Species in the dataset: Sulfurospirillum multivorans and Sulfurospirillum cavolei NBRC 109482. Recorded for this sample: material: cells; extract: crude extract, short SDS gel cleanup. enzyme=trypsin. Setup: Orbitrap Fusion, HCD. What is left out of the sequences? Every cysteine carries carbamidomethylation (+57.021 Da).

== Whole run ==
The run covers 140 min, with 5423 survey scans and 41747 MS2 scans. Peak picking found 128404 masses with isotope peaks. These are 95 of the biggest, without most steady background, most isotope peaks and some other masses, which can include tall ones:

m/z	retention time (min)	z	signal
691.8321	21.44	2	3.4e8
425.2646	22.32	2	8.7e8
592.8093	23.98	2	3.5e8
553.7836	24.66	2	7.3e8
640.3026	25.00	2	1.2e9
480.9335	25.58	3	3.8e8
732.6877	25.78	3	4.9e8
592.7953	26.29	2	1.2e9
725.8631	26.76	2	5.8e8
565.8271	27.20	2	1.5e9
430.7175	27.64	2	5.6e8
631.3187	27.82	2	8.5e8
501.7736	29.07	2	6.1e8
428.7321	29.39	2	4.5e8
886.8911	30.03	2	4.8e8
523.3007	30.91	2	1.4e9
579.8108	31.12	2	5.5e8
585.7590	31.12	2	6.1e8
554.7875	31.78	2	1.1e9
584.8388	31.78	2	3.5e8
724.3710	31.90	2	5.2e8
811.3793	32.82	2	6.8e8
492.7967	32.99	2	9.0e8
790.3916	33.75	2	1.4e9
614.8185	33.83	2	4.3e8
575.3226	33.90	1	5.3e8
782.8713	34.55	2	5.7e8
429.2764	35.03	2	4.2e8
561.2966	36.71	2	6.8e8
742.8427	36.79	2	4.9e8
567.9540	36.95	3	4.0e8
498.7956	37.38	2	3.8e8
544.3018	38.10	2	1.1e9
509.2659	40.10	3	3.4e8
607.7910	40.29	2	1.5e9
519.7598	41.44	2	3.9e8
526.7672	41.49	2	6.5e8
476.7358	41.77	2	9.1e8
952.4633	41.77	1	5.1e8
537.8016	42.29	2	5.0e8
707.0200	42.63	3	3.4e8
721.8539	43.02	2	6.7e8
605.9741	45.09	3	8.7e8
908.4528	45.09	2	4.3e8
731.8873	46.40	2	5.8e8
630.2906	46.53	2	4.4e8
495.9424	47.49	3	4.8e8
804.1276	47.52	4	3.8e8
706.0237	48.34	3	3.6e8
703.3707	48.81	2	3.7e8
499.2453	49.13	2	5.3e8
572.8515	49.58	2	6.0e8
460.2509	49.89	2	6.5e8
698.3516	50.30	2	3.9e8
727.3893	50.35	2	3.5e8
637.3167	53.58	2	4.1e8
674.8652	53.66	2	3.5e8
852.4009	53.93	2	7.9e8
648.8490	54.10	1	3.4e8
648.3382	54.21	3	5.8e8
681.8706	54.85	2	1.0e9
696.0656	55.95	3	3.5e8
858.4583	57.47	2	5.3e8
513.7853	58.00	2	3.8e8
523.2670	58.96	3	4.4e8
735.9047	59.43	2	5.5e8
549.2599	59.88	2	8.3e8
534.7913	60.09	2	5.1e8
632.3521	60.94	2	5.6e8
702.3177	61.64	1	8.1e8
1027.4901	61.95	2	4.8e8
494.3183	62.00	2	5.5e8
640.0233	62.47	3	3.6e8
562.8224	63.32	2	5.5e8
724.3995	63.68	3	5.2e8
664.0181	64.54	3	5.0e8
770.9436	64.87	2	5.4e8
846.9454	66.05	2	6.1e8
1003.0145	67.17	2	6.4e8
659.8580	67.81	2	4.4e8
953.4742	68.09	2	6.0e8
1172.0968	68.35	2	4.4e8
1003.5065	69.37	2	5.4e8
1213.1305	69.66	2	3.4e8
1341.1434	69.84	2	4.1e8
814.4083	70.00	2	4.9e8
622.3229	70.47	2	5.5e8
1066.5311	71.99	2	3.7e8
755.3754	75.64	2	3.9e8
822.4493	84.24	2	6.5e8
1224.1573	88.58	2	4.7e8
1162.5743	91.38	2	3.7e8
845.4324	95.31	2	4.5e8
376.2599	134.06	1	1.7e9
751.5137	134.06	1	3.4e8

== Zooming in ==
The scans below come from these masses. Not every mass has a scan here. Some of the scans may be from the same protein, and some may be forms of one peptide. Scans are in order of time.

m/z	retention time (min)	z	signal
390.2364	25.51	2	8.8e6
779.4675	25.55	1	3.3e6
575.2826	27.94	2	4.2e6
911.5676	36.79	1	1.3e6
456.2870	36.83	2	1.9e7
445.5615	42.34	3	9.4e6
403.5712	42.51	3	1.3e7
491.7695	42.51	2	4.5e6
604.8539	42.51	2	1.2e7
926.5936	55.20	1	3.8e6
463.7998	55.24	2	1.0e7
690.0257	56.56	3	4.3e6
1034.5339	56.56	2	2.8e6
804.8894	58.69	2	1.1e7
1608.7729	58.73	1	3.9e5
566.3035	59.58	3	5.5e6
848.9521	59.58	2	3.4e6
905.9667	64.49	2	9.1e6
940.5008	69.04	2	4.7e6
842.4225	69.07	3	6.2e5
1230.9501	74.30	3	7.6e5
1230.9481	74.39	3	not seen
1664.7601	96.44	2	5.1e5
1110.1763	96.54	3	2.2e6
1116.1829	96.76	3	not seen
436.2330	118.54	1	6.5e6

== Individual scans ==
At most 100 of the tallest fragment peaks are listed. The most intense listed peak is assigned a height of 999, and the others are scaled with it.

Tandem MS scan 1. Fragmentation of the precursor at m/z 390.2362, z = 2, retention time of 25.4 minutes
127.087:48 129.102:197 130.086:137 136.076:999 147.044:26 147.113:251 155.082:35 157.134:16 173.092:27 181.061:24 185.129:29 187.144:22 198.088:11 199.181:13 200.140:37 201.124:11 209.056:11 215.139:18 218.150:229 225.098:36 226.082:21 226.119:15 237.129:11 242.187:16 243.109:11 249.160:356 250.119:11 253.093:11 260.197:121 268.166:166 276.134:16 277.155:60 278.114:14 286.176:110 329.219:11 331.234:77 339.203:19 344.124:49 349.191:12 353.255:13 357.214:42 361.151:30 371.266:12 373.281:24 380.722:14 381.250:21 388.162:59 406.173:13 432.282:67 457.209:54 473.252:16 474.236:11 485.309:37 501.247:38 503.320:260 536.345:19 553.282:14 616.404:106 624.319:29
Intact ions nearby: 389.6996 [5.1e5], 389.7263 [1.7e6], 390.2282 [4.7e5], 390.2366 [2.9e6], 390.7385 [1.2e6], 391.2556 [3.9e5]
Candidate: YLATIAK
Estimated confidence: 0.99
Not ruled out: nothing close
Ions assigned: 129.10 [y1-H2O], 130.09 [y1-NH3], 136.08 [Imm-Y], 147.11 [y1], 155.08 [internal AT-H2O], 157.13 [internal LA-CO], 173.09 [internal AT], 185.13 [internal LA], 187.14 [internal TI-CO], 200.14 [y2-H2O], 201.12 [y2-NH3], 215.14 [internal TI], 218.15 [y2], 249.16 [a2], 268.17 [internal LAT-H2O], 277.16 [b2], 286.18 [internal LAT], 331.23 [y3], 357.21 [internal ATIA], 432.28 [y4], 485.31 [y5-H2O], 503.32 [y5], 616.40 [y6]

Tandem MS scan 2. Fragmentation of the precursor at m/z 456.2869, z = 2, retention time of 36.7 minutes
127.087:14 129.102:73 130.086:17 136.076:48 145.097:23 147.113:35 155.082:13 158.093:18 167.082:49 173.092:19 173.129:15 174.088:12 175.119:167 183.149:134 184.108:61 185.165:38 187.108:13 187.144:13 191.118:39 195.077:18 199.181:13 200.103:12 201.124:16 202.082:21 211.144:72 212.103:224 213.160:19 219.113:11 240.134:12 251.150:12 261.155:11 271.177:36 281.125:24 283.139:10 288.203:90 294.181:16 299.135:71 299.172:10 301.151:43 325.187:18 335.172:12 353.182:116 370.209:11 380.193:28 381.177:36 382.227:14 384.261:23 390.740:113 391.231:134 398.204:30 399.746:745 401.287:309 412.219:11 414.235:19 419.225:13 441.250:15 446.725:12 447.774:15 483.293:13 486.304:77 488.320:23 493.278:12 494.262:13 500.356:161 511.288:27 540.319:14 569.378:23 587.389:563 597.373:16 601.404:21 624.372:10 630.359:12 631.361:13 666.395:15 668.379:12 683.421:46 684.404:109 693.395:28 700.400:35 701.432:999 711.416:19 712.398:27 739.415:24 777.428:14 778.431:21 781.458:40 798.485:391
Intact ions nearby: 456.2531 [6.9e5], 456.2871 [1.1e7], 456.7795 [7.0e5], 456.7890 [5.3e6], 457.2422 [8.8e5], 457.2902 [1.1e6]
Candidate: LPNSVIIR
Estimated confidence: 0.99
Not ruled out: nothing close
Ions assigned: 158.09 [y1-NH3], 174.09 [internal NS-CO], 175.12 [y1], 183.15 [a2], 184.11 [internal PN-CO], 185.17 [internal VI-CO], 187.11 [internal SV], 202.08 [internal NS], 211.14 [b2], 212.10 [internal PN], 213.16 [internal VI], 271.18 [y2-NH3], 281.13 [internal PNS-H2O], 283.14 [internal NSV-H2O], 288.20 [y2], 299.14 [internal PNS], 301.15 [internal NSV], 325.19 [b3], 384.26 [y3-NH3], 390.74 [y7-H2O^2], 391.23 [y7-NH3^2], 398.20 [internal PNSV], 399.75 [y7^2], 401.29 [y3], 412.22 [b4], 414.24 [internal NSVI], 447.77 [precursor-NH3^2], 483.29 [a5], 493.28 [b5-H2O], 494.26 [b5-NH3], 500.36 [y4], 511.29 [b5], 569.38 [y5-H2O], 587.39 [y5], 624.37 [b6], 683.42 [y6-H2O], 684.40 [y6-NH3], 701.43 [y6], 781.46 [y7-NH3], 798.49 [y7]

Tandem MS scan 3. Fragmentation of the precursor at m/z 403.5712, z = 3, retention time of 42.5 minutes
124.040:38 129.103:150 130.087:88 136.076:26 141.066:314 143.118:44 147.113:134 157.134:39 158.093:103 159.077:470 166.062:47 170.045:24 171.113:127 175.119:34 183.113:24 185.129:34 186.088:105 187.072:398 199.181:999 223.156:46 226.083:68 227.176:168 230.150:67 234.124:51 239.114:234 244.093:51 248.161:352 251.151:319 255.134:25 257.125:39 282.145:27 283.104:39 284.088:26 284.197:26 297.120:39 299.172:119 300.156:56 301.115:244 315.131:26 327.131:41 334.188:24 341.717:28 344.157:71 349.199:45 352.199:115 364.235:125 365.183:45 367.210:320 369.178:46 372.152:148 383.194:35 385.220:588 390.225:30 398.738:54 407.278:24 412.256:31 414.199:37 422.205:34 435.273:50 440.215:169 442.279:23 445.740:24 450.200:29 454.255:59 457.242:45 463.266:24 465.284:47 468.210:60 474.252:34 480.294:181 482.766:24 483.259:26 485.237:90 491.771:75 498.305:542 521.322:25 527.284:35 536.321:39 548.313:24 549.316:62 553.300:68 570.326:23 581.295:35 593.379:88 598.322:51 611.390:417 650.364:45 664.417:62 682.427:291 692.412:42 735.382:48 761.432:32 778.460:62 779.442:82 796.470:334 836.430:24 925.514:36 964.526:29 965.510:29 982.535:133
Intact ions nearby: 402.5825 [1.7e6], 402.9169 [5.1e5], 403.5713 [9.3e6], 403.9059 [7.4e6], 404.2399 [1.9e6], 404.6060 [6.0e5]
Candidate: LLGENALLHTK
Estimated confidence: 0.99
Not ruled out: nothing close
Ions assigned: 129.10 [y1-H2O], 130.09 [y1-NH3], 143.12 [internal LG-CO], 147.11 [y1], 157.13 [internal AL-CO], 158.09 [internal NA-CO], 159.08 [internal GE-CO], 171.11 [internal LG], 185.13 [internal AL], 186.09 [internal NA], 187.07 [internal GE], 199.18 [a2], 223.16 [internal LH-CO], 226.08 [internal EN-H2O], 227.18 [b2], 230.15 [y2-H2O], 239.11 [internal HT], 244.09 [internal EN], 248.16 [y2], 251.15 [internal LH], 282.15 [internal LGE-H2O], 283.10 [internal GEN-H2O], 284.20 [b3], 297.12 [internal ENA-H2O], 299.17 [internal NAL], 300.16 [internal LGE], 301.12 [internal GEN], 315.13 [internal ENA], 334.19 [internal LHT-H2O], 341.72 [y6^2], 352.20 [internal LHT], 364.24 [internal LLH], 367.21 [y3-H2O], 372.15 [internal GENA], 385.22 [y3], 390.23 [y7-NH3^2], 398.74 [y7^2], 412.26 [internal NALL], 414.20 [internal LGEN], 435.27 [internal ALLH], 454.26 [y8-H2O^2], 465.28 [internal LLHT], 480.29 [y4-H2O], 482.77 [y9-H2O^2], 483.26 [y9-NH3^2], 491.77 [y9^2], 498.31 [y4], 527.28 [b5], 548.31 [y10^2], 570.33 [a6], 581.30 [b6-NH3], 593.38 [y5-H2O], 598.32 [b6], 611.39 [y5], 664.42 [y6-H2O], 682.43 [y6], 778.46 [y7-H2O], 779.44 [y7-NH3], 796.47 [y7], 925.51 [y8], 964.53 [y9-H2O], 965.51 [y9-NH3], 982.54 [y9]

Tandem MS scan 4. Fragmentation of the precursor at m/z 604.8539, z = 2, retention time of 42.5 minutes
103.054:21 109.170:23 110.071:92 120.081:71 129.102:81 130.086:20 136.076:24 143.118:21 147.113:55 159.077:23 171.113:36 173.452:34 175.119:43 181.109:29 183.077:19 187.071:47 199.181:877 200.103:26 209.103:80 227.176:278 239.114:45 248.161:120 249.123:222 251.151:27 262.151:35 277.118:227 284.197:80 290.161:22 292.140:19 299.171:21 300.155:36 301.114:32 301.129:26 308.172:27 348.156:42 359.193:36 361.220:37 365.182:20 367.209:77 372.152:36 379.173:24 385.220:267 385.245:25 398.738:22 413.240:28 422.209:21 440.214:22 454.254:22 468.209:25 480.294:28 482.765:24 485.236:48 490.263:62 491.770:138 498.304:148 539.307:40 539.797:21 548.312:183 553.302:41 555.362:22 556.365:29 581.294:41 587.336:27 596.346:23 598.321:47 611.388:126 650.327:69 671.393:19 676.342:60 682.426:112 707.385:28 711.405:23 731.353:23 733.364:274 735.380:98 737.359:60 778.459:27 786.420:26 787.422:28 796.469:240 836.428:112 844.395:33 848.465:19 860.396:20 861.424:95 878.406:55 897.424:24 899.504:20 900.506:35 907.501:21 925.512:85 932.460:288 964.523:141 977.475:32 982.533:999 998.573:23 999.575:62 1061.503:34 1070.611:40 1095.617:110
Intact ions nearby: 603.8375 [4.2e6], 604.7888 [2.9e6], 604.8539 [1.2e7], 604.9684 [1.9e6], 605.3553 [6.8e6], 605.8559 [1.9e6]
The same neutral mass as scan 3, at another charge and at about the same time. The peaks in common include that scan's y5, y6, y7, y7^2, y8, y9, y9^2 and y10^2.
Candidate: LLGENALLHTK
Estimated confidence: 0.99
Not ruled out: nothing close
Ions assigned: 110.07 [Imm-H], 129.10 [y1-H2O], 130.09 [y1-NH3], 143.12 [internal LG-CO], 147.11 [y1], 159.08 [internal GE-CO], 171.11 [internal LG], 187.07 [internal GE], 199.18 [a2], 227.18 [b2], 239.11 [internal HT], 248.16 [y2], 251.15 [internal LH], 284.20 [b3], 299.17 [internal NAL], 300.16 [internal LGE], 301.11 [internal GEN], 367.21 [y3-H2O], 372.15 [internal GENA], 385.22 [y3], 385.25 [a4], 398.74 [y7^2], 413.24 [b4], 454.25 [y8-H2O^2], 480.29 [y4-H2O], 482.77 [y9-H2O^2], 491.77 [y9^2], 498.30 [y4], 539.31 [y10-H2O^2], 539.80 [y10-NH3^2], 548.31 [y10^2], 581.29 [b6-NH3], 596.35 [precursor-NH3^2], 598.32 [b6], 611.39 [y5], 682.43 [y6], 711.41 [b7], 778.46 [y7-H2O], 796.47 [y7], 907.50 [y8-H2O], 925.51 [y8], 964.52 [y9-H2O], 982.53 [y9], 1095.62 [y10]
Apparently also in the isolation window: FEAQGWEVSR (2+), giving 175.12 [y1], 262.15 [y2], 277.12 [b2], 348.16 [b3], 361.22 [y3], 490.26 [y4], 676.34 [y5], 733.36 [y6], 861.42 [y7], 932.46 [y8], 1061.50 [y9]

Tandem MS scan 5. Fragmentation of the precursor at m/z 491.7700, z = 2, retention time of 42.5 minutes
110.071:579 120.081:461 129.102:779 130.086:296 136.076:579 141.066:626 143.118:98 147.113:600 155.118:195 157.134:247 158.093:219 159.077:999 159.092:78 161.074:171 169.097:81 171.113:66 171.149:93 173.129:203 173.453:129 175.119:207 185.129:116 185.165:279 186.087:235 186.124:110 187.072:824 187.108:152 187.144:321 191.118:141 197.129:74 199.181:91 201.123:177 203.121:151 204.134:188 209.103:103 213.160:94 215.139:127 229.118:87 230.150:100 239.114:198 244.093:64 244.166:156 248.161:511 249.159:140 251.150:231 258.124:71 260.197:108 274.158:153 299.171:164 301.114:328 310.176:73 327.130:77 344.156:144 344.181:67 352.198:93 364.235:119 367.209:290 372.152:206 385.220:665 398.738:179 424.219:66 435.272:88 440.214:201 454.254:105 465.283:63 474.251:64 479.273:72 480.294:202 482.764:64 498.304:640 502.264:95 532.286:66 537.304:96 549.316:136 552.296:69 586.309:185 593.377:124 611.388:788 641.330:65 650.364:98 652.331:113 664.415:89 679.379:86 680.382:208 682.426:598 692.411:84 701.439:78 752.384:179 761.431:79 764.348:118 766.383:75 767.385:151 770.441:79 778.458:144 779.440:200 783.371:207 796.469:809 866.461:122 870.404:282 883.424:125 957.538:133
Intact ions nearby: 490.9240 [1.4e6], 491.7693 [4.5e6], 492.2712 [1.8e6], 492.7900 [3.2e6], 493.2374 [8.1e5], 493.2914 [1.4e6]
Relative to scan 3, the neutral mass is about 226.17 Da lighter. The two peak together, so the shorter may have broken off the longer in the ion source. The peaks in common include scan 3's y1, y2, y3, y4, y5, y6, y7 and y7^2. Moved by the same mass: scan 3's b5 to 301.11 (b3 here), b6 to 372.15 (b4 here).
Candidate: GENALLHTK
Estimated confidence: 0.99
Not ruled out: nothing close
Ions assigned: 110.07 [Imm-H], 129.10 [y1-H2O], 130.09 [y1-NH3], 147.11 [y1], 157.13 [internal AL-CO], 158.09 [internal NA-CO], 159.08 [a2], 185.13 [internal AL], 186.09 [internal NA], 187.07 [b2], 230.15 [y2-H2O], 239.11 [internal HT], 244.09 [internal EN], 248.16 [y2], 251.15 [internal LH], 299.17 [internal NAL], 301.11 [b3], 344.16 [a4], 352.20 [internal LHT], 364.24 [internal LLH], 367.21 [y3-H2O], 372.15 [b4], 385.22 [y3], 398.74 [y7^2], 435.27 [internal ALLH], 454.25 [y8-H2O^2], 465.28 [internal LLHT], 480.29 [y4-H2O], 482.76 [precursor-H2O^2], 498.30 [y4], 593.38 [y5-H2O], 611.39 [y5], 664.42 [y6-H2O], 682.43 [y6], 778.46 [y7-H2O], 779.44 [y7-NH3], 796.47 [y7]

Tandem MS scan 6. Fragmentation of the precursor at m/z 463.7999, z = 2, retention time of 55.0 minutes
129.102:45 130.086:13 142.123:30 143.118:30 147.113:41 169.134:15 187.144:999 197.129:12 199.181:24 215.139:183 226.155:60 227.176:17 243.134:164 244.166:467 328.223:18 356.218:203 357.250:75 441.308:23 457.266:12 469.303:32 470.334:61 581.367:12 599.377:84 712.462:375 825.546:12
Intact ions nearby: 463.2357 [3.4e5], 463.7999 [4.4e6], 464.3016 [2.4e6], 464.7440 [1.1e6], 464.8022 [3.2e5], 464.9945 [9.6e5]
Candidate: TILEILPK
Estimated confidence: 0.99
Not ruled out: nothing close
Ions assigned: 129.10 [y1-H2O], 130.09 [y1-NH3], 147.11 [y1], 187.14 [a2], 197.13 [b2-H2O], 199.18 [internal IL-CO], 215.14 [b2], 226.16 [y2-H2O], 227.18 [internal IL], 243.13 [internal LE], 244.17 [y2], 328.22 [b3], 356.22 [internal ILE], 357.25 [y3], 457.27 [b4], 469.30 [internal ILEI], 470.33 [y4], 581.37 [y5-H2O], 599.38 [y5], 712.46 [y6], 825.55 [y7]

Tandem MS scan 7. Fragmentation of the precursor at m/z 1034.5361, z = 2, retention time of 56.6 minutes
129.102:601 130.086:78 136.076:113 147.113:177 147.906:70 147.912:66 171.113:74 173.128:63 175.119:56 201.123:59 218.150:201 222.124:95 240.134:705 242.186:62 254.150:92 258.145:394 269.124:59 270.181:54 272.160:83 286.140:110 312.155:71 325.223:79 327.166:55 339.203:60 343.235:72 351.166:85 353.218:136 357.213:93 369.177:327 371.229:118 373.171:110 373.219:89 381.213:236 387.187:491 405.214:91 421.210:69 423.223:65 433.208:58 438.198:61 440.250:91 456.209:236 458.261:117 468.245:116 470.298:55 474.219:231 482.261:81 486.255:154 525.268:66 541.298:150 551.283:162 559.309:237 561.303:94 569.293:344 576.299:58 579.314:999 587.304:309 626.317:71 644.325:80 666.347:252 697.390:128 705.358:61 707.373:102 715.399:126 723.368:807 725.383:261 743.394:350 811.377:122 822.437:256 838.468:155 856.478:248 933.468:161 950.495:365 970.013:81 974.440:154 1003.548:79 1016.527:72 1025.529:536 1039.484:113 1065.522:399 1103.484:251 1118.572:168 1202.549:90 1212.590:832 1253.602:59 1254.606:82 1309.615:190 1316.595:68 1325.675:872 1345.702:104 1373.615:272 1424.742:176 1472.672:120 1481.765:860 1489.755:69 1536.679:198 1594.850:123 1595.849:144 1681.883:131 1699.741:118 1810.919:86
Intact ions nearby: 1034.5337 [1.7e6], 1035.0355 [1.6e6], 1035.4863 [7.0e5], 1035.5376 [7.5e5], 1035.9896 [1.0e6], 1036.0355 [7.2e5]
Candidate: EKESIGVIFDQVGSPTYAK
Estimated confidence: 0.99
Not ruled out: nothing close
Ions assigned: 129.10 [y1-H2O], 130.09 [y1-NH3], 136.08 [Imm-Y], 147.11 [y1], 201.12 [y2-NH3], 218.15 [y2], 240.13 [b2-H2O], 258.15 [b2], 270.18 [internal IGV], 286.14 [internal SPT], 357.21 [internal SIGV], 369.18 [b3-H2O], 381.21 [y3], 387.19 [b3], 433.21 [internal PTYA], 456.21 [b4-H2O], 458.26 [internal KESI], 474.22 [b4], 482.26 [y4], 551.28 [b10-NH3^2], 559.31 [a5], 561.30 [y5-H2O], 569.29 [b5-H2O], 579.31 [y5], 587.30 [b5], 626.32 [b6-H2O], 644.33 [b6], 666.35 [y6], 705.36 [y7-H2O], 715.40 [a7], 723.37 [y7], 725.38 [b7-H2O], 743.39 [b7], 822.44 [y8], 838.47 [b8-H2O], 856.48 [b8], 933.47 [y9-NH3], 950.50 [y9], 970.01 [y18^2], 1003.55 [b9], 1025.53 [precursor-H2O^2], 1065.52 [y10], 1118.57 [b10], 1212.59 [y11], 1325.68 [y12], 1345.70 [b12], 1424.74 [y13], 1481.77 [y14], 1489.76 [b14], 1594.85 [y15], 1595.85 [y15 M+1], 1681.88 [y16], 1810.92 [y17]
Apparently also in the isolation window: IGTVYYGNVEYYM[+15.9949]QPTR (2+), giving 171.11 [b2], 175.12 [y1], 272.16 [b3], 371.23 [b4], 373.22 [y3], 811.38 [y6], 974.44 [y7], 1103.48 [y8], 1202.55 [y9], 1316.60 [y10], 1373.62 [y11], 1536.68 [y12], 1699.74 [y13]

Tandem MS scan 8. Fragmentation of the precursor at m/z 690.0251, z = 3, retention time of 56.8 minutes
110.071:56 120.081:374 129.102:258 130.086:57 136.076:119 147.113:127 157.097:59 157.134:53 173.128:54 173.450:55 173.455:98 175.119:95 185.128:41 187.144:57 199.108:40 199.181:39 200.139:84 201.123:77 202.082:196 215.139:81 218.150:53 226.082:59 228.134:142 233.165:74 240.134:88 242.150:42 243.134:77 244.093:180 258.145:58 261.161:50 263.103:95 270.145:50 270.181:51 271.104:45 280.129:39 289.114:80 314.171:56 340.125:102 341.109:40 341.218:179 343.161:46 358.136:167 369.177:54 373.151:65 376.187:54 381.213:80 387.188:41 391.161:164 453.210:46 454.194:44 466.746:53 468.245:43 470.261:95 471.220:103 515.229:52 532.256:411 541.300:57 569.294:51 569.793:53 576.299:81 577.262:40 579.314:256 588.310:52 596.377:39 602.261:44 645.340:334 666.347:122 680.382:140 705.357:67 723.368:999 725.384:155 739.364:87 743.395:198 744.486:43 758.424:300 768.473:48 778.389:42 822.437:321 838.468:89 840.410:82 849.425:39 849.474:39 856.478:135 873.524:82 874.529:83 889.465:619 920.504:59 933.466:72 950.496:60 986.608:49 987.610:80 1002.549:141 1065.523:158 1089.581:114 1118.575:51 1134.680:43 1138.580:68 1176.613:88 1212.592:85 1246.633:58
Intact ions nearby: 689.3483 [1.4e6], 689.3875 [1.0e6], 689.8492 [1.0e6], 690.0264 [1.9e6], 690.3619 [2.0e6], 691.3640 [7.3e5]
The same neutral mass as scan 7, in a different charge state and at about the same time. Recurring here: that scan's y3, y5, y6, y7, y8, y9, y10 and y11.
Candidate: EKESIGVIFDQVGSPTYAK
Estimated confidence: 0.99
Not ruled out: nothing close
Ions assigned: 120.08 [Imm-F], 129.10 [y1-H2O], 130.09 [y1-NH3], 136.08 [Imm-Y], 147.11 [y1], 200.14 [y2-H2O], 201.12 [y2-NH3], 218.15 [y2], 240.13 [b2-H2O], 258.15 [b2], 270.18 [internal IGV], 343.16 [internal DQV], 369.18 [b3-H2O], 376.19 [internal IFD], 381.21 [y3], 387.19 [b3], 391.16 [internal FDQ], 466.75 [y9-H2O^2], 569.29 [b5-H2O], 579.31 [y5], 666.35 [y6], 705.36 [y7-H2O], 723.37 [y7], 725.38 [b7-H2O], 743.40 [b7], 822.44 [y8], 838.47 [b8-H2O], 856.48 [b8], 933.47 [y9-NH3], 950.50 [y9], 1065.52 [y10], 1118.58 [b10], 1212.59 [y11], 1246.63 [b11]

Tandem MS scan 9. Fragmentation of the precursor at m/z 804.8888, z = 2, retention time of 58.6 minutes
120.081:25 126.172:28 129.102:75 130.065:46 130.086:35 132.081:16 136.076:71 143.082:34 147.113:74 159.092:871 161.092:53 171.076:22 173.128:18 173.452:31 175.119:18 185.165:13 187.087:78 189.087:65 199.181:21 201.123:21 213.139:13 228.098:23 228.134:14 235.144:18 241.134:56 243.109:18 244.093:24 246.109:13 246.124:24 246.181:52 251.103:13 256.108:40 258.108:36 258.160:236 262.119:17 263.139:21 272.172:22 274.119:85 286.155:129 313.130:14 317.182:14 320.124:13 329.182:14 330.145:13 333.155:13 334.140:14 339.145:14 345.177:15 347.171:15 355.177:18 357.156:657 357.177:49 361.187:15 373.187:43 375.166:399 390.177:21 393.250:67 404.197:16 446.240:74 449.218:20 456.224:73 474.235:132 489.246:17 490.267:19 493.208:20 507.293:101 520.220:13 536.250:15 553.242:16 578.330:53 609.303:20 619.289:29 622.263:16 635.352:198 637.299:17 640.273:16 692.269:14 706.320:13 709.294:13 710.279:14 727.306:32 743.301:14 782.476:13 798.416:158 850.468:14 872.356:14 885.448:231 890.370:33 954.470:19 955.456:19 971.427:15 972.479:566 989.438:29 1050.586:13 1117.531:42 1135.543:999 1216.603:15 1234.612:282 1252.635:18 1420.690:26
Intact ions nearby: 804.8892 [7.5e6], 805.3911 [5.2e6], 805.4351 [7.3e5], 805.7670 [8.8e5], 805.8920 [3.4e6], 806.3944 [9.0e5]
Candidate: TSWVYSSYGANFVK
Estimated confidence: 0.99
Not ruled out: nothing close
Ions assigned: 120.08 [Imm-F], 129.10 [y1-H2O], 130.09 [y1-NH3], 136.08 [Imm-Y], 147.11 [y1], 159.09 [Imm-W], 161.09 [a2], 171.08 [b2-H2O], 189.09 [b2], 235.14 [internal VY-CO], 243.11 [internal GAN], 246.12 [internal SW-CO], 246.18 [y2], 251.10 [internal YS], 256.11 [internal SW-H2O], 258.16 [internal WV-CO], 262.12 [internal NF], 263.14 [internal VY], 274.12 [internal SW], 286.16 [internal WV], 333.16 [internal ANF], 347.17 [a3], 355.18 [internal SWV-H2O], 357.16 [b3-H2O], 361.19 [internal NFV], 373.19 [internal SWV], 375.17 [b3], 390.18 [internal GANF], 393.25 [y3], 446.24 [a4], 449.22 [internal WVY], 456.22 [b4-H2O], 474.24 [b4], 490.27 [y4-NH3], 507.29 [y4], 536.25 [internal SWVY], 578.33 [y5], 609.30 [a5], 619.29 [b5-H2O], 635.35 [y6], 637.30 [b5], 706.32 [b6-H2O], 798.42 [y7], 885.45 [y8], 954.47 [y9-H2O], 955.46 [y9-NH3], 972.48 [y9], 1117.53 [y10-H2O], 1135.54 [y10], 1216.60 [y11-H2O], 1234.61 [y11], 1420.69 [y12]

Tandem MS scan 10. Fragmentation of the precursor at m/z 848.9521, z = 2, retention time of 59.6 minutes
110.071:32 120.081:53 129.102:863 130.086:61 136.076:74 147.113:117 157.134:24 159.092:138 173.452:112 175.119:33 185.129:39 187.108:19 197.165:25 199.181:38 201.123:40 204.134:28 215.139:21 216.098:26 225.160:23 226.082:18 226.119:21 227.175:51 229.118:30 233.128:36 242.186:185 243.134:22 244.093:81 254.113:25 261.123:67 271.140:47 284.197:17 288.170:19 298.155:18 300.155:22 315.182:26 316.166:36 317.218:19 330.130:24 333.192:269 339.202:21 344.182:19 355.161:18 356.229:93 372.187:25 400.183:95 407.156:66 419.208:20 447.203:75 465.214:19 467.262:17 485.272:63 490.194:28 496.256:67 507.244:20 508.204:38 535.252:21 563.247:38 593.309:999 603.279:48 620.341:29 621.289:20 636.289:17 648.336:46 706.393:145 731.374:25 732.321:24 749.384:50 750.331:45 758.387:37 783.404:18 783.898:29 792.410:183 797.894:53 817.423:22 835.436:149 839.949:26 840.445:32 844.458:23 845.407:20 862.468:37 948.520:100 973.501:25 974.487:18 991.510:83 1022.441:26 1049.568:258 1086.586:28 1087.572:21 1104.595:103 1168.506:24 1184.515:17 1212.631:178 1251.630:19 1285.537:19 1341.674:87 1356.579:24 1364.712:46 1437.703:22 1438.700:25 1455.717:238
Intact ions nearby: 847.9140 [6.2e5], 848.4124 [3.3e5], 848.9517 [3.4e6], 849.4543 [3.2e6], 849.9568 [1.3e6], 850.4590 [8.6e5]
Candidate: IKNEYTIEIPYWK
Estimated confidence: 0.99
Not ruled out: nothing close
Ions assigned: 129.10 [y1-H2O], 130.09 [y1-NH3], 136.08 [Imm-Y], 147.11 [y1], 159.09 [Imm-W], 215.14 [internal TI], 216.10 [internal NE-CO], 225.16 [b2-NH3], 226.08 [internal NE-H2O], 233.13 [internal PY-CO], 242.19 [b2], 243.13 [internal IE], 244.09 [internal NE], 261.12 [internal PY], 315.18 [y2-H2O], 316.17 [y2-NH3], 333.19 [y2], 339.20 [b3-NH3], 344.18 [internal TIE], 356.23 [b3], 372.19 [internal KNE], 407.16 [internal NEY], 447.20 [internal PYW], 467.26 [b4-H2O], 485.27 [b4], 496.26 [y3], 507.24 [internal EYTI], 508.20 [internal NEYT], 535.25 [internal KNEY], 593.31 [y4], 620.34 [a5], 648.34 [b5], 706.39 [y5], 731.37 [b6-H2O], 749.38 [b6], 783.40 [y12-H2O^2], 783.90 [y12-NH3^2], 792.41 [y12^2], 817.42 [y6-H2O], 835.44 [y6], 839.95 [precursor-H2O^2], 840.45 [precursor-NH3^2], 844.46 [b7-H2O], 862.47 [b7], 948.52 [y7], 973.50 [b8-H2O], 974.49 [b8-NH3], 991.51 [b8], 1049.57 [y8], 1086.59 [b9-H2O], 1087.57 [b9-NH3], 1104.60 [b9], 1212.63 [y9], 1341.67 [y10], 1364.71 [b11], 1437.70 [y11-H2O], 1438.70 [y11-NH3], 1455.72 [y11]

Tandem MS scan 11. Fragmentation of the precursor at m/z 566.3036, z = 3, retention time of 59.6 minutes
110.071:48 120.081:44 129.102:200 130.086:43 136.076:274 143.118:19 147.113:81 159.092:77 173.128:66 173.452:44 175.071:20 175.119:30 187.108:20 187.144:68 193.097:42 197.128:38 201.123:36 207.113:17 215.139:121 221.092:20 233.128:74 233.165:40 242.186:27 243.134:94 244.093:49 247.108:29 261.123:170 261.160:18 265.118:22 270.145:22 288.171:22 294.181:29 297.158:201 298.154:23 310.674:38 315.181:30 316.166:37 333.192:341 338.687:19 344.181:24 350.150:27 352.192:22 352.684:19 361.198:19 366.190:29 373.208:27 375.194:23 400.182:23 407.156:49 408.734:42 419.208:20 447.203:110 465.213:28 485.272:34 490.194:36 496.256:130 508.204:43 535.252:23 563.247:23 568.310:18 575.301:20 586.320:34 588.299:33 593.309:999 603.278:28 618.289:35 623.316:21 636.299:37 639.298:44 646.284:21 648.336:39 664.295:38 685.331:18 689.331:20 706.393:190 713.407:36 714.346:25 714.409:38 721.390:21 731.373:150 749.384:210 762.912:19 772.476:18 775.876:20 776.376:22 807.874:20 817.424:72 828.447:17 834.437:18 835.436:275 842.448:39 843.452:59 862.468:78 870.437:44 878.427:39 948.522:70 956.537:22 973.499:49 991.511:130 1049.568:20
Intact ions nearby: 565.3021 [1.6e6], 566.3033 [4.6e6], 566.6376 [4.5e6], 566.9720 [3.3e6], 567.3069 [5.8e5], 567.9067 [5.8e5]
The same neutral mass as scan 10, in a different charge state and at about the same time. Shared peaks include that scan's y1, y2, y3, y4, y5, y6, y7 and y8.
Candidate: IKNEYTIEIPYWK
Estimated confidence: 0.99
Not ruled out: nothing close
Ions assigned: 129.10 [y1-H2O], 130.09 [y1-NH3], 136.08 [Imm-Y], 147.11 [y1], 159.09 [Imm-W], 187.14 [internal TI-CO], 197.13 [internal TI-H2O], 215.14 [internal TI], 233.13 [internal PY-CO], 242.19 [b2], 243.13 [internal IE], 244.09 [internal NE], 247.11 [internal YT-H2O], 261.12 [internal PY], 265.12 [internal YT], 297.16 [y4^2], 315.18 [y2-H2O], 316.17 [y2-NH3], 333.19 [y2], 344.18 [internal TIE], 350.15 [internal YW], 366.19 [b6-H2O^2], 375.19 [b6^2], 407.16 [internal NEY], 447.20 [internal PYW], 485.27 [b4], 496.26 [y3], 508.20 [internal NEYT], 535.25 [internal KNEY], 575.30 [y4-H2O], 593.31 [y4], 648.34 [b5], 706.39 [y5], 721.39 [a6], 731.37 [b6-H2O], 749.38 [b6], 817.42 [y6-H2O], 835.44 [y6], 862.47 [b7], 948.52 [y7], 973.50 [b8-H2O], 991.51 [b8], 1049.57 [y8]

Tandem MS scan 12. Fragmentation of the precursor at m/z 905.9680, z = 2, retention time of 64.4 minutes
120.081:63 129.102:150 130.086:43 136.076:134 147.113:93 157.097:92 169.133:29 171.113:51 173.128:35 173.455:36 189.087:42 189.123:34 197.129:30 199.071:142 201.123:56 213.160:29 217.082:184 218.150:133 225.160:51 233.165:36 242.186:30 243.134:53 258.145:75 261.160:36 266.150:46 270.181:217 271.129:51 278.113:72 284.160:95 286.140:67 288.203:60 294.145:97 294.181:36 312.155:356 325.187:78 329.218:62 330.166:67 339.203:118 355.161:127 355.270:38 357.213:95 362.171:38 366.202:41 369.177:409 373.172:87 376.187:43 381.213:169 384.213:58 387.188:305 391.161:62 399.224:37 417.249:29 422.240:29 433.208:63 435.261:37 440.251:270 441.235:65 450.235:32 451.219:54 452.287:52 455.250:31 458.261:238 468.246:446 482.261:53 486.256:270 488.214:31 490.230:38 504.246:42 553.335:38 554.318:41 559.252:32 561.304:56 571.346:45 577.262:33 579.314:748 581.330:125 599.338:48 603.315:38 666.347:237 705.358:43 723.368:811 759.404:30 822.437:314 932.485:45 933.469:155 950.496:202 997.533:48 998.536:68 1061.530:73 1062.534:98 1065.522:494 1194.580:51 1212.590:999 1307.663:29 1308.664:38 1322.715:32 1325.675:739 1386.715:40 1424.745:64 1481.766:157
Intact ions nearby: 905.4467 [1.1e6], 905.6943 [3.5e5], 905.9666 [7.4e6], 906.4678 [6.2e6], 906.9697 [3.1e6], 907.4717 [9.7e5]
Compared with scan 8, the neutral mass is about 257.13 Da lighter. Shared peaks include scan 8's y3, y5, y6, y7, y8, y9, y10 and y11. Moved by the same mass: scan 8's b7 to 486.26 (b5 here), b8 to 599.34 (b6 here).
Candidate: ESIGVIFDQVGSPTYAK
Estimated confidence: 0.99
Not ruled out: nothing close
Ions assigned: 120.08 [Imm-F], 129.10 [y1-H2O], 130.09 [y1-NH3], 136.08 [Imm-Y], 147.11 [y1], 157.10 [internal GV], 171.11 [internal IG], 189.09 [a2], 199.07 [b2-H2O], 201.12 [y2-NH3], 213.16 [internal VI], 217.08 [b2], 218.15 [y2], 233.17 [internal IF-CO], 258.15 [internal SIG], 261.16 [internal IF], 270.18 [internal IGV], 286.14 [internal SPT], 312.16 [b3-H2O], 330.17 [b3], 357.21 [internal SIGV], 362.17 [internal PTY], 369.18 [b4-H2O], 376.19 [internal IFD], 381.21 [y3], 387.19 [b4], 391.16 [internal FDQ], 417.25 [internal GVIF], 433.21 [internal PTYA], 458.26 [a5], 468.25 [b5-H2O], 482.26 [y4], 486.26 [b5], 490.23 [internal FDQV], 504.25 [internal IFDQ], 561.30 [y5-H2O], 571.35 [a6], 579.31 [y5], 581.33 [b6-H2O], 599.34 [b6], 666.35 [y6], 705.36 [y7-H2O], 723.37 [y7], 822.44 [y8], 932.49 [y9-H2O], 933.47 [y9-NH3], 950.50 [y9], 1065.52 [y10], 1194.58 [y11-H2O], 1212.59 [y11], 1307.66 [y12-H2O], 1308.66 [y12-H2O M+1], 1325.68 [y12], 1424.75 [y13], 1481.77 [y14]

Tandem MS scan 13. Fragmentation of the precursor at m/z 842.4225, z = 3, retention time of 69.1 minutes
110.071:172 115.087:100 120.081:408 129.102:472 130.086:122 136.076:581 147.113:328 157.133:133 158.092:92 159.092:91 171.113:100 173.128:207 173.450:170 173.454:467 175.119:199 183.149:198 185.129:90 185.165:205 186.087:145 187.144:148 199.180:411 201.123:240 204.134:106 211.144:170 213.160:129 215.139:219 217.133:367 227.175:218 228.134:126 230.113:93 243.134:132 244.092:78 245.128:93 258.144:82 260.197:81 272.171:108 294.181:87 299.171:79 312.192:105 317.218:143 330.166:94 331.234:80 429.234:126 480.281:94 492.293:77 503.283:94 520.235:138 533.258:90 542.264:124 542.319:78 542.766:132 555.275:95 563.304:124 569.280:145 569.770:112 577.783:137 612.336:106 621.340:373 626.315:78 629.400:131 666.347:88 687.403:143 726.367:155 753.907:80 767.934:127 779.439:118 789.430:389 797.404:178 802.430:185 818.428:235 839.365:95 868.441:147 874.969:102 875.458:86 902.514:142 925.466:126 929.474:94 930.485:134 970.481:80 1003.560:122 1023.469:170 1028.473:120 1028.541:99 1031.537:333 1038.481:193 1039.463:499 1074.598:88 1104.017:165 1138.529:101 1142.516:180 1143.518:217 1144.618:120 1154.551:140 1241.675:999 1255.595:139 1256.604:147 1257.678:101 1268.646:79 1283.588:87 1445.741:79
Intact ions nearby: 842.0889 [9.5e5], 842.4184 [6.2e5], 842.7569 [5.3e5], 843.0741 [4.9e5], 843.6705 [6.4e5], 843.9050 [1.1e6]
Candidate: QYIEHNAINAILNCAAYTTVDK isolated at M+3
Estimated confidence: 0.90
Not ruled out: nothing close
Ions assigned: 110.07 [Imm-H], 129.10 [y1-H2O], 130.09 [y1-NH3], 136.08 [Imm-Y], 147.11 [y1], 533.26 [b9-H2O^2], 542.26 [b9^2], 542.77 [b9^2 M+1], 563.30 [y5], 577.78 [b10^2], 726.37 [y6], 797.40 [y7], 839.37 [b7-NH3], 868.44 [y8], 1028.47 [y9], 1142.52 [y10], 1143.52 [y10 M+1], 1154.55 [b10], 1255.60 [y11], 1256.60 [y11 M+1]

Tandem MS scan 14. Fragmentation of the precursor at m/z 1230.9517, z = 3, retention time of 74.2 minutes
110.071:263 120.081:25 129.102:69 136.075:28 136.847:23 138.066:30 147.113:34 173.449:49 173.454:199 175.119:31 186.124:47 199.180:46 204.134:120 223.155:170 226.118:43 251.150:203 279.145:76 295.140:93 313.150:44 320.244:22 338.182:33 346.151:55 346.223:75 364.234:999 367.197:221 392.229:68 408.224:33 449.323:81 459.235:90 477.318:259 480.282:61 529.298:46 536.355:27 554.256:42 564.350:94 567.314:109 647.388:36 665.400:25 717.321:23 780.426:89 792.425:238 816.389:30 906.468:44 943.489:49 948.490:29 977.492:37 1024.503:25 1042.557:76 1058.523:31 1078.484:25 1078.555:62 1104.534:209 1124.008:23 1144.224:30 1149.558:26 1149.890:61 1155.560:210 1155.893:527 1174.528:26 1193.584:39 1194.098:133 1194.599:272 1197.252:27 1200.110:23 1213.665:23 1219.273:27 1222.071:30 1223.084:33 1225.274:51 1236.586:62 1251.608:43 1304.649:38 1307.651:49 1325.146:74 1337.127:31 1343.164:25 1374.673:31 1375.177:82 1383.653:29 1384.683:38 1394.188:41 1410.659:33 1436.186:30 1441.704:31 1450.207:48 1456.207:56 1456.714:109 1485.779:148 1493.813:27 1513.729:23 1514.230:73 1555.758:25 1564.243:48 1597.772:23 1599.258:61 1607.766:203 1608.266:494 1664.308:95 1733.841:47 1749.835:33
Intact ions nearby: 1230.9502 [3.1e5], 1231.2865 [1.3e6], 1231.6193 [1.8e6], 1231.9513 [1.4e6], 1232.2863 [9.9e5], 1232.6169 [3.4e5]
Candidate: LIHISTDYVFDGTIYRPYLETDATNPQSIYGK
Estimated confidence: 0.99
Not ruled out: nothing close
Ions assigned: 110.07 [Imm-H], 120.08 [Imm-F], 129.10 [y1-H2O], 136.08 [Imm-Y], 147.11 [y1], 186.12 [y2-H2O], 199.18 [a2], 204.13 [y2], 223.16 [internal IH-CO], 226.12 [internal PQ], 251.15 [internal IH], 295.14 [internal TNP-H2O], 313.15 [internal TNP], 338.18 [internal HIS], 346.22 [b3-H2O], 364.23 [b3], 367.20 [y3], 449.32 [a4], 477.32 [b4], 480.28 [y4], 536.36 [a5], 564.35 [b5], 567.31 [y5], 647.39 [b6-H2O], 665.40 [b6], 780.43 [b7], 792.43 [y7], 906.47 [y8], 943.49 [b8], 1042.56 [b9], 1058.52 [y18^2], 1078.56 [y10], 1155.56 [y30^3], 1155.89 [y30^3 M+1], 1193.58 [y11], 1194.10 [y21^2], 1194.60 [y21^2 M+1], 1225.27 [precursor-NH3^3], 1251.61 [y22^2], 1304.65 [b11], 1325.15 [y23^2], 1374.67 [y24^2], 1375.18 [y24^2 M+1], 1384.68 [b24-NH3^2], 1441.70 [b25-NH3^2], 1450.21 [b25^2], 1456.21 [y25^2], 1456.71 [y25^2 M+1], 1513.73 [y26^2], 1514.23 [y26^2 M+1], 1564.24 [y27^2], 1597.77 [b28-NH3^2], 1599.26 [y28-NH3^2], 1607.77 [y28^2], 1608.27 [y28^2 M+1], 1664.31 [y29^2]

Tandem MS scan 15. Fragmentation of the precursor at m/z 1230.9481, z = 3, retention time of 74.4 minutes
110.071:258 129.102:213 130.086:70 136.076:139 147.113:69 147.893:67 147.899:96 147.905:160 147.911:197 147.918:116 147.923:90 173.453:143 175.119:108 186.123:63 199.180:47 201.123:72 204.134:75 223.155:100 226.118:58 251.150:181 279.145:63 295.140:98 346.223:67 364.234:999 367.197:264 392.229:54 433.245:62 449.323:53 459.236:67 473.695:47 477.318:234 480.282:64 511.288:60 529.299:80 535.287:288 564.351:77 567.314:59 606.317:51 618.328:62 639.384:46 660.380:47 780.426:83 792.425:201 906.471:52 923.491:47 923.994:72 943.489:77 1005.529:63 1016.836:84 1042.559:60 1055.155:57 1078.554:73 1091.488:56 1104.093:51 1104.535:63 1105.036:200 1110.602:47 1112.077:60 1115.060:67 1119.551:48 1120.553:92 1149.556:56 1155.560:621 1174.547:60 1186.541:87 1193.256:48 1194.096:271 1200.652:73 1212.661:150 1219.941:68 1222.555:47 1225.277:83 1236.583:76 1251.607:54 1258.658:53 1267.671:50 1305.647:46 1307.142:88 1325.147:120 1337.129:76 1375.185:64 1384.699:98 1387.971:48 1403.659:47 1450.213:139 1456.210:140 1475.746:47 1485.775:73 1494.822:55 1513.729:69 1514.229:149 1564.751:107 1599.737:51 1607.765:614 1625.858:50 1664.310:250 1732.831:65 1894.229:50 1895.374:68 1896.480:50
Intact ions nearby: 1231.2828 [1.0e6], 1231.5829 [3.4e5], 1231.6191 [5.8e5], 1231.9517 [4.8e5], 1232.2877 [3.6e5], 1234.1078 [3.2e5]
Same precursor as scan 14 and at about the same time. The peaks in common include that scan's y21^2, y22^2, y23^2, y25^2, y26^2, y28^2, y29^2 and y30^3.
Candidate: LIHISTDYVFDGTIYRPYLETDATNPQSIYGK
Estimated confidence: 0.99
Not ruled out: nothing close
Ions assigned: 110.07 [Imm-H], 129.10 [y1-H2O], 130.09 [y1-NH3], 136.08 [Imm-Y], 147.11 [y1], 186.12 [y2-H2O], 199.18 [a2], 201.12 [internal IS], 204.13 [y2], 223.16 [internal IH-CO], 226.12 [internal PQ], 251.15 [internal IH], 346.22 [b3-H2O], 364.23 [b3], 367.20 [y3], 449.32 [a4], 477.32 [b4], 480.28 [y4], 564.35 [b5], 567.31 [y5], 780.43 [b7], 792.43 [y7], 906.47 [y8], 943.49 [b8], 1042.56 [b9], 1078.55 [y10], 1115.06 [y19^2], 1155.56 [y30^3], 1193.26 [y31^3], 1194.10 [y21^2], 1225.28 [precursor-NH3^3], 1251.61 [y22^2], 1307.14 [b22^2], 1325.15 [y23^2], 1450.21 [b25^2], 1456.21 [y25^2], 1513.73 [y26^2], 1514.23 [y26^2 M+1], 1607.77 [y28^2], 1664.31 [y29^2], 1732.83 [y30^2]

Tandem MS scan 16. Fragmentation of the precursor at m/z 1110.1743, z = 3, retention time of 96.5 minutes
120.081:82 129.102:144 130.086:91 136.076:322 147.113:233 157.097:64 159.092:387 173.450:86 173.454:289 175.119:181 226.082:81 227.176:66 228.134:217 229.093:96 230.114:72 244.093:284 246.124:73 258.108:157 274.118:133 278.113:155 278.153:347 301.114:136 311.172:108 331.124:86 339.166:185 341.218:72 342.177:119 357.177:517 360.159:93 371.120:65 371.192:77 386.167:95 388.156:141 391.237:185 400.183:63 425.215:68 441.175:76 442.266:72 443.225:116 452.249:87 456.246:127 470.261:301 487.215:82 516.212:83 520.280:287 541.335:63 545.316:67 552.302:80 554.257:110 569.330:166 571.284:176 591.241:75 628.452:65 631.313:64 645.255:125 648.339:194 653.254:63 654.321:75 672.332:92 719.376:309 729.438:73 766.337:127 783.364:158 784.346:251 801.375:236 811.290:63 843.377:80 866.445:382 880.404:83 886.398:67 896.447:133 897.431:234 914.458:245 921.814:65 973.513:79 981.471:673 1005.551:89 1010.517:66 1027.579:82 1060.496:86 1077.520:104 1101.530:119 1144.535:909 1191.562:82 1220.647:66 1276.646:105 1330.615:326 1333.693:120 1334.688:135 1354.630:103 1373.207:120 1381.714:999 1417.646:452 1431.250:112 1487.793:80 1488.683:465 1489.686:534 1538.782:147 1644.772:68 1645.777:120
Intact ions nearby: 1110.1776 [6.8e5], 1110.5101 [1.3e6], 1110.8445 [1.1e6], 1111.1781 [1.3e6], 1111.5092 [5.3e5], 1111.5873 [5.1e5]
Candidate: INNTQTEIYNYSNEGVASWYDFAQEIMK
Estimated confidence: 0.99
Not ruled out: nothing close
Ions assigned: 120.08 [Imm-F], 129.10 [y1-H2O], 130.09 [y1-NH3], 136.08 [Imm-Y], 147.11 [y1], 157.10 [internal GV], 159.09 [Imm-W], 226.08 [internal NE-H2O], 228.13 [b2], 229.09 [internal NN], 230.11 [internal TQ], 244.09 [internal NE], 246.12 [internal SW-CO], 258.11 [internal QE], 274.12 [internal SW], 278.11 [internal YN], 278.15 [y2], 301.11 [internal NEG], 331.12 [internal SNE], 342.18 [b3], 357.18 [internal EGVA], 371.19 [internal QEI], 391.24 [y3], 400.18 [internal NEGV], 425.22 [b4-H2O], 441.18 [internal YNY], 443.23 [b4], 520.28 [y4], 554.26 [b5-NH3], 571.28 [b5], 631.31 [y5-NH3], 648.34 [y5], 654.32 [b6-H2O], 672.33 [b6], 719.38 [y6], 783.36 [b7-H2O], 784.35 [b7-NH3], 801.38 [b7], 866.45 [y7], 896.45 [b8-H2O], 897.43 [b8-NH3], 914.46 [b8], 981.47 [y8], 1060.50 [b9-NH3], 1077.52 [b9], 1144.54 [y9], 1191.56 [b10], 1330.62 [y10], 1354.63 [b11], 1417.65 [y11], 1488.68 [y12], 1489.69 [y12 M+1], 1644.77 [y14], 1645.78 [y14 M+1]

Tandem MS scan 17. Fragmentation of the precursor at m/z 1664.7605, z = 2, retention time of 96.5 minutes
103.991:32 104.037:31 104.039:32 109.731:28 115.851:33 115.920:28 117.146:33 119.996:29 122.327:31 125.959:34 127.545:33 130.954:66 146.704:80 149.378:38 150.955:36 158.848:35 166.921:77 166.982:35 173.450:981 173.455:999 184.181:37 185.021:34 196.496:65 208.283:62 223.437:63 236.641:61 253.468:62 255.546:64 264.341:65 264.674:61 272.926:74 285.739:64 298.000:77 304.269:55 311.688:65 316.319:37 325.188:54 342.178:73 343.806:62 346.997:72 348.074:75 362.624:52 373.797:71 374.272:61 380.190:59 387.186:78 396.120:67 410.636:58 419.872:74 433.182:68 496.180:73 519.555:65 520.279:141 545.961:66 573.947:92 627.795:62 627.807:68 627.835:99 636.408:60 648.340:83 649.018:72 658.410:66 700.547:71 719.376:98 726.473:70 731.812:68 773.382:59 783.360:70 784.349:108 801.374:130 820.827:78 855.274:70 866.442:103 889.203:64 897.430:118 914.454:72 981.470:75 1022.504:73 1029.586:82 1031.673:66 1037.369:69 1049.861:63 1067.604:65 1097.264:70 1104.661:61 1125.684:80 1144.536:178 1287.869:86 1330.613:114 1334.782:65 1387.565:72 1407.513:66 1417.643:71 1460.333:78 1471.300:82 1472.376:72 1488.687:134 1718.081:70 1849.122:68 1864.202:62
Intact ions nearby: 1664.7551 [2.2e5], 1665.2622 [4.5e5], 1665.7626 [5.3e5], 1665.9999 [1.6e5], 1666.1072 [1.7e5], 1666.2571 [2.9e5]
The same neutral mass as scan 16, at another charge and at about the same time. Recurring here: that scan's y5, y6, y7, y8, y9, y10, y11 and y12.
Candidate: INNTQTEIYNYSNEGVASWYDFAQEIMK
Estimated confidence: 0.90
Not ruled out: nothing close
Ions assigned: 342.18 [b3], 520.28 [y4], 648.34 [y5], 719.38 [y6], 773.38 [a7], 783.36 [b7-H2O], 784.35 [b7-NH3], 801.37 [b7], 866.44 [y7], 897.43 [b8-NH3], 914.45 [b8], 981.47 [y8], 1144.54 [y9], 1330.61 [y10], 1417.64 [y11], 1488.69 [y12]

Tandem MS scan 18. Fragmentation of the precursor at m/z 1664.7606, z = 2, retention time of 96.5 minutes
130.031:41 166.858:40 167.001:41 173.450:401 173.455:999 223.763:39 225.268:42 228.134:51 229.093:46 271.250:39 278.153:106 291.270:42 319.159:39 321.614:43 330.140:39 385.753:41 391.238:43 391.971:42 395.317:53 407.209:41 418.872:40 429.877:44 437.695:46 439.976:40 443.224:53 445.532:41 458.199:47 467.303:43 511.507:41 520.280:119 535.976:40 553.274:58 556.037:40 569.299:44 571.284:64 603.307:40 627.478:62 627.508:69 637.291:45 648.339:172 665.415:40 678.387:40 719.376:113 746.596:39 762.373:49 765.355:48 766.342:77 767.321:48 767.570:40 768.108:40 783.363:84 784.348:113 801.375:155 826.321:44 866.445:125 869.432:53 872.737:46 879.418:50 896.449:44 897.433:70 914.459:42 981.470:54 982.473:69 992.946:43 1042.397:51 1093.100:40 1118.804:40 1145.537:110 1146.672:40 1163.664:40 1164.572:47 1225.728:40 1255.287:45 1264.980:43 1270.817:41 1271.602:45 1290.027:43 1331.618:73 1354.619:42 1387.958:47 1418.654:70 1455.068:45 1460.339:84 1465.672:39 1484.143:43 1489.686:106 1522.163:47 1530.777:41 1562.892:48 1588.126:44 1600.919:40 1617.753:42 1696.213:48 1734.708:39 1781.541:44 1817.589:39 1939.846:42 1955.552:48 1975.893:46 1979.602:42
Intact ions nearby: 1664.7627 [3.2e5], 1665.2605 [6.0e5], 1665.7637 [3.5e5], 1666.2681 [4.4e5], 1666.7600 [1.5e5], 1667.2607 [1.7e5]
Same precursor as scan 17 and at about the same time. Recurring here: that scan's b7, b8, y4, y5, y6, y7 and y8.
Candidate: INNTQTEIYNYSNEGVASWYDFAQEIMK
Estimated confidence: 0.90
Not ruled out: nothing close
Ions assigned: 228.13 [b2], 278.15 [y2], 330.14 [internal NNT], 391.24 [y3], 443.22 [b4], 458.20 [internal NNTQ], 520.28 [y4], 553.27 [b5-H2O], 571.28 [b5], 648.34 [y5], 719.38 [y6], 783.36 [b7-H2O], 784.35 [b7-NH3], 801.38 [b7], 866.45 [y7], 896.45 [b8-H2O], 897.43 [b8-NH3], 914.46 [b8], 981.47 [y8], 1354.62 [b11]

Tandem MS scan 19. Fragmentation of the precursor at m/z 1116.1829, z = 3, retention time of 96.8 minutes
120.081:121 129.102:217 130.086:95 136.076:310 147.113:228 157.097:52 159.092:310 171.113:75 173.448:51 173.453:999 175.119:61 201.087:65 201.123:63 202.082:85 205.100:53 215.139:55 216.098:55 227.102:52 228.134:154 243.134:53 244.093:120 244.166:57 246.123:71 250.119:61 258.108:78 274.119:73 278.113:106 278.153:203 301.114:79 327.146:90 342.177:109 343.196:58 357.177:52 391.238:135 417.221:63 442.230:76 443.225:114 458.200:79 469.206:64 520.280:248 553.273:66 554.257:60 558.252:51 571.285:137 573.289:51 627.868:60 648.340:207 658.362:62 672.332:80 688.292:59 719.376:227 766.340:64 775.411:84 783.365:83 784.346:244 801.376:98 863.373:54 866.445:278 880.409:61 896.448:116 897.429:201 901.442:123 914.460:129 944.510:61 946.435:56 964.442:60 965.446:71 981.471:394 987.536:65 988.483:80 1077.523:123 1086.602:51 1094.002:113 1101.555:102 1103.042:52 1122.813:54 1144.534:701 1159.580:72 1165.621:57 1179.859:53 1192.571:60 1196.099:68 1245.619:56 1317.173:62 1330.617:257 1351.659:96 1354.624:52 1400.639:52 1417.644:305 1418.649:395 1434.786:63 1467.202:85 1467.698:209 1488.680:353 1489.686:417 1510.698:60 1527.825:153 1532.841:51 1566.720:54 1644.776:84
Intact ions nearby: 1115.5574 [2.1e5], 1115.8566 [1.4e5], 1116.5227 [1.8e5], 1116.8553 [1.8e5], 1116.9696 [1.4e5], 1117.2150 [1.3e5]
Candidate: INNTQTEIYNYSNEGVASW[+15.9949]YDFAQEIMK isolated at M+2
Estimated confidence: 0.90
Not ruled out: nothing close
Ions assigned: 120.08 [Imm-F], 129.10 [y1-H2O], 130.09 [y1-NH3], 136.08 [Imm-Y], 147.11 [y1], 157.10 [internal GV], 159.09 [Imm-W], 171.11 [internal VA], 202.08 [internal SN], 215.14 [internal EI-CO], 216.10 [internal NT], 228.13 [b2], 243.13 [internal EI], 244.09 [internal NE], 250.12 [internal YN-CO], 258.11 [internal QE], 278.11 [internal YN], 278.15 [y2], 301.11 [internal NEG], 342.18 [b3], 357.18 [internal EGVA], 391.24 [y3], 442.23 [internal AQEI], 443.23 [b4], 458.20 [internal NNTQ], 520.28 [y4], 553.27 [b5-H2O], 554.26 [b5-NH3], 571.29 [b5], 648.34 [y5], 672.33 [b6], 719.38 [y6], 783.37 [b7-H2O], 784.35 [b7-NH3], 801.38 [b7], 866.45 [y7], 896.45 [b8-H2O], 897.43 [b8-NH3], 914.46 [b8], 964.44 [y8-NH3], 965.45 [y8-NH3 M+1], 981.47 [y8], 1077.52 [b9], 1144.53 [y9], 1354.62 [b11]

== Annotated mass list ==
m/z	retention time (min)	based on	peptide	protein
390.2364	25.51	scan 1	YLATIAK	rfbD
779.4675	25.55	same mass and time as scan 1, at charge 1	YLATIAK	rfbD
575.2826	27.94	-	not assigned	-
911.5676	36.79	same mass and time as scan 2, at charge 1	LPNSVIIR	rfbD
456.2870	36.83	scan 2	LPNSVIIR	rfbD
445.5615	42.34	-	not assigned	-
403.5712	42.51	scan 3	LLGENALLHTK	rfbD
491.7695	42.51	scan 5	GENALLHTK	rfbD
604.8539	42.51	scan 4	LLGENALLHTK	rfbD
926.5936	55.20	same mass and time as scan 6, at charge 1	TILEILPK	rfbD
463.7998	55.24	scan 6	TILEILPK	rfbD
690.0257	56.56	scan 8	EKESIGVIFDQVGSPTYAK	rfbD
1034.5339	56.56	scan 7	EKESIGVIFDQVGSPTYAK	rfbD
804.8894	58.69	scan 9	TSWVYSSYGANFVK	rfbD
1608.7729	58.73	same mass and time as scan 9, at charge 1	TSWVYSSYGANFVK	rfbD
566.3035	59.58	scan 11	IKNEYTIEIPYWK	rfbD
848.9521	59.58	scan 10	IKNEYTIEIPYWK	rfbD
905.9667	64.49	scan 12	ESIGVIFDQVGSPTYAK	rfbD
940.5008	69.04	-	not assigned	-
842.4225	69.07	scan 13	QYIEHNAINAILNCAAYTTVDK isolated at M+3	rfbD
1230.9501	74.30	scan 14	LIHISTDYVFDGTIYRPYLETDATNPQSIYGK	rfbD
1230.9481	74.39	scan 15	LIHISTDYVFDGTIYRPYLETDATNPQSIYGK	rfbD
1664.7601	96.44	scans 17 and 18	INNTQTEIYNYSNEGVASWYDFAQEIMK	rfbD
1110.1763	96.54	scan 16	INNTQTEIYNYSNEGVASWYDFAQEIMK	rfbD
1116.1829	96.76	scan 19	INNTQTEIYNYSNEGVASW[+15.9949]YDFAQEIMK isolated at M+2	rfbD
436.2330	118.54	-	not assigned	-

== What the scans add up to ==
- Scans 1, 2, 3, 4, 5, 6, 7, 8, 9, 10, 11, 12, 13, 14, 15, 16, 17, 18 and 19: 12 peptides of dTDP-4-dehydrorhamnose reductase (rfbD, A0AA86AMY1). These scans cover residues 46-67, 85-91, 97-128, 131-163, 171-189, 194-229 and 262-274 of its 288 residues.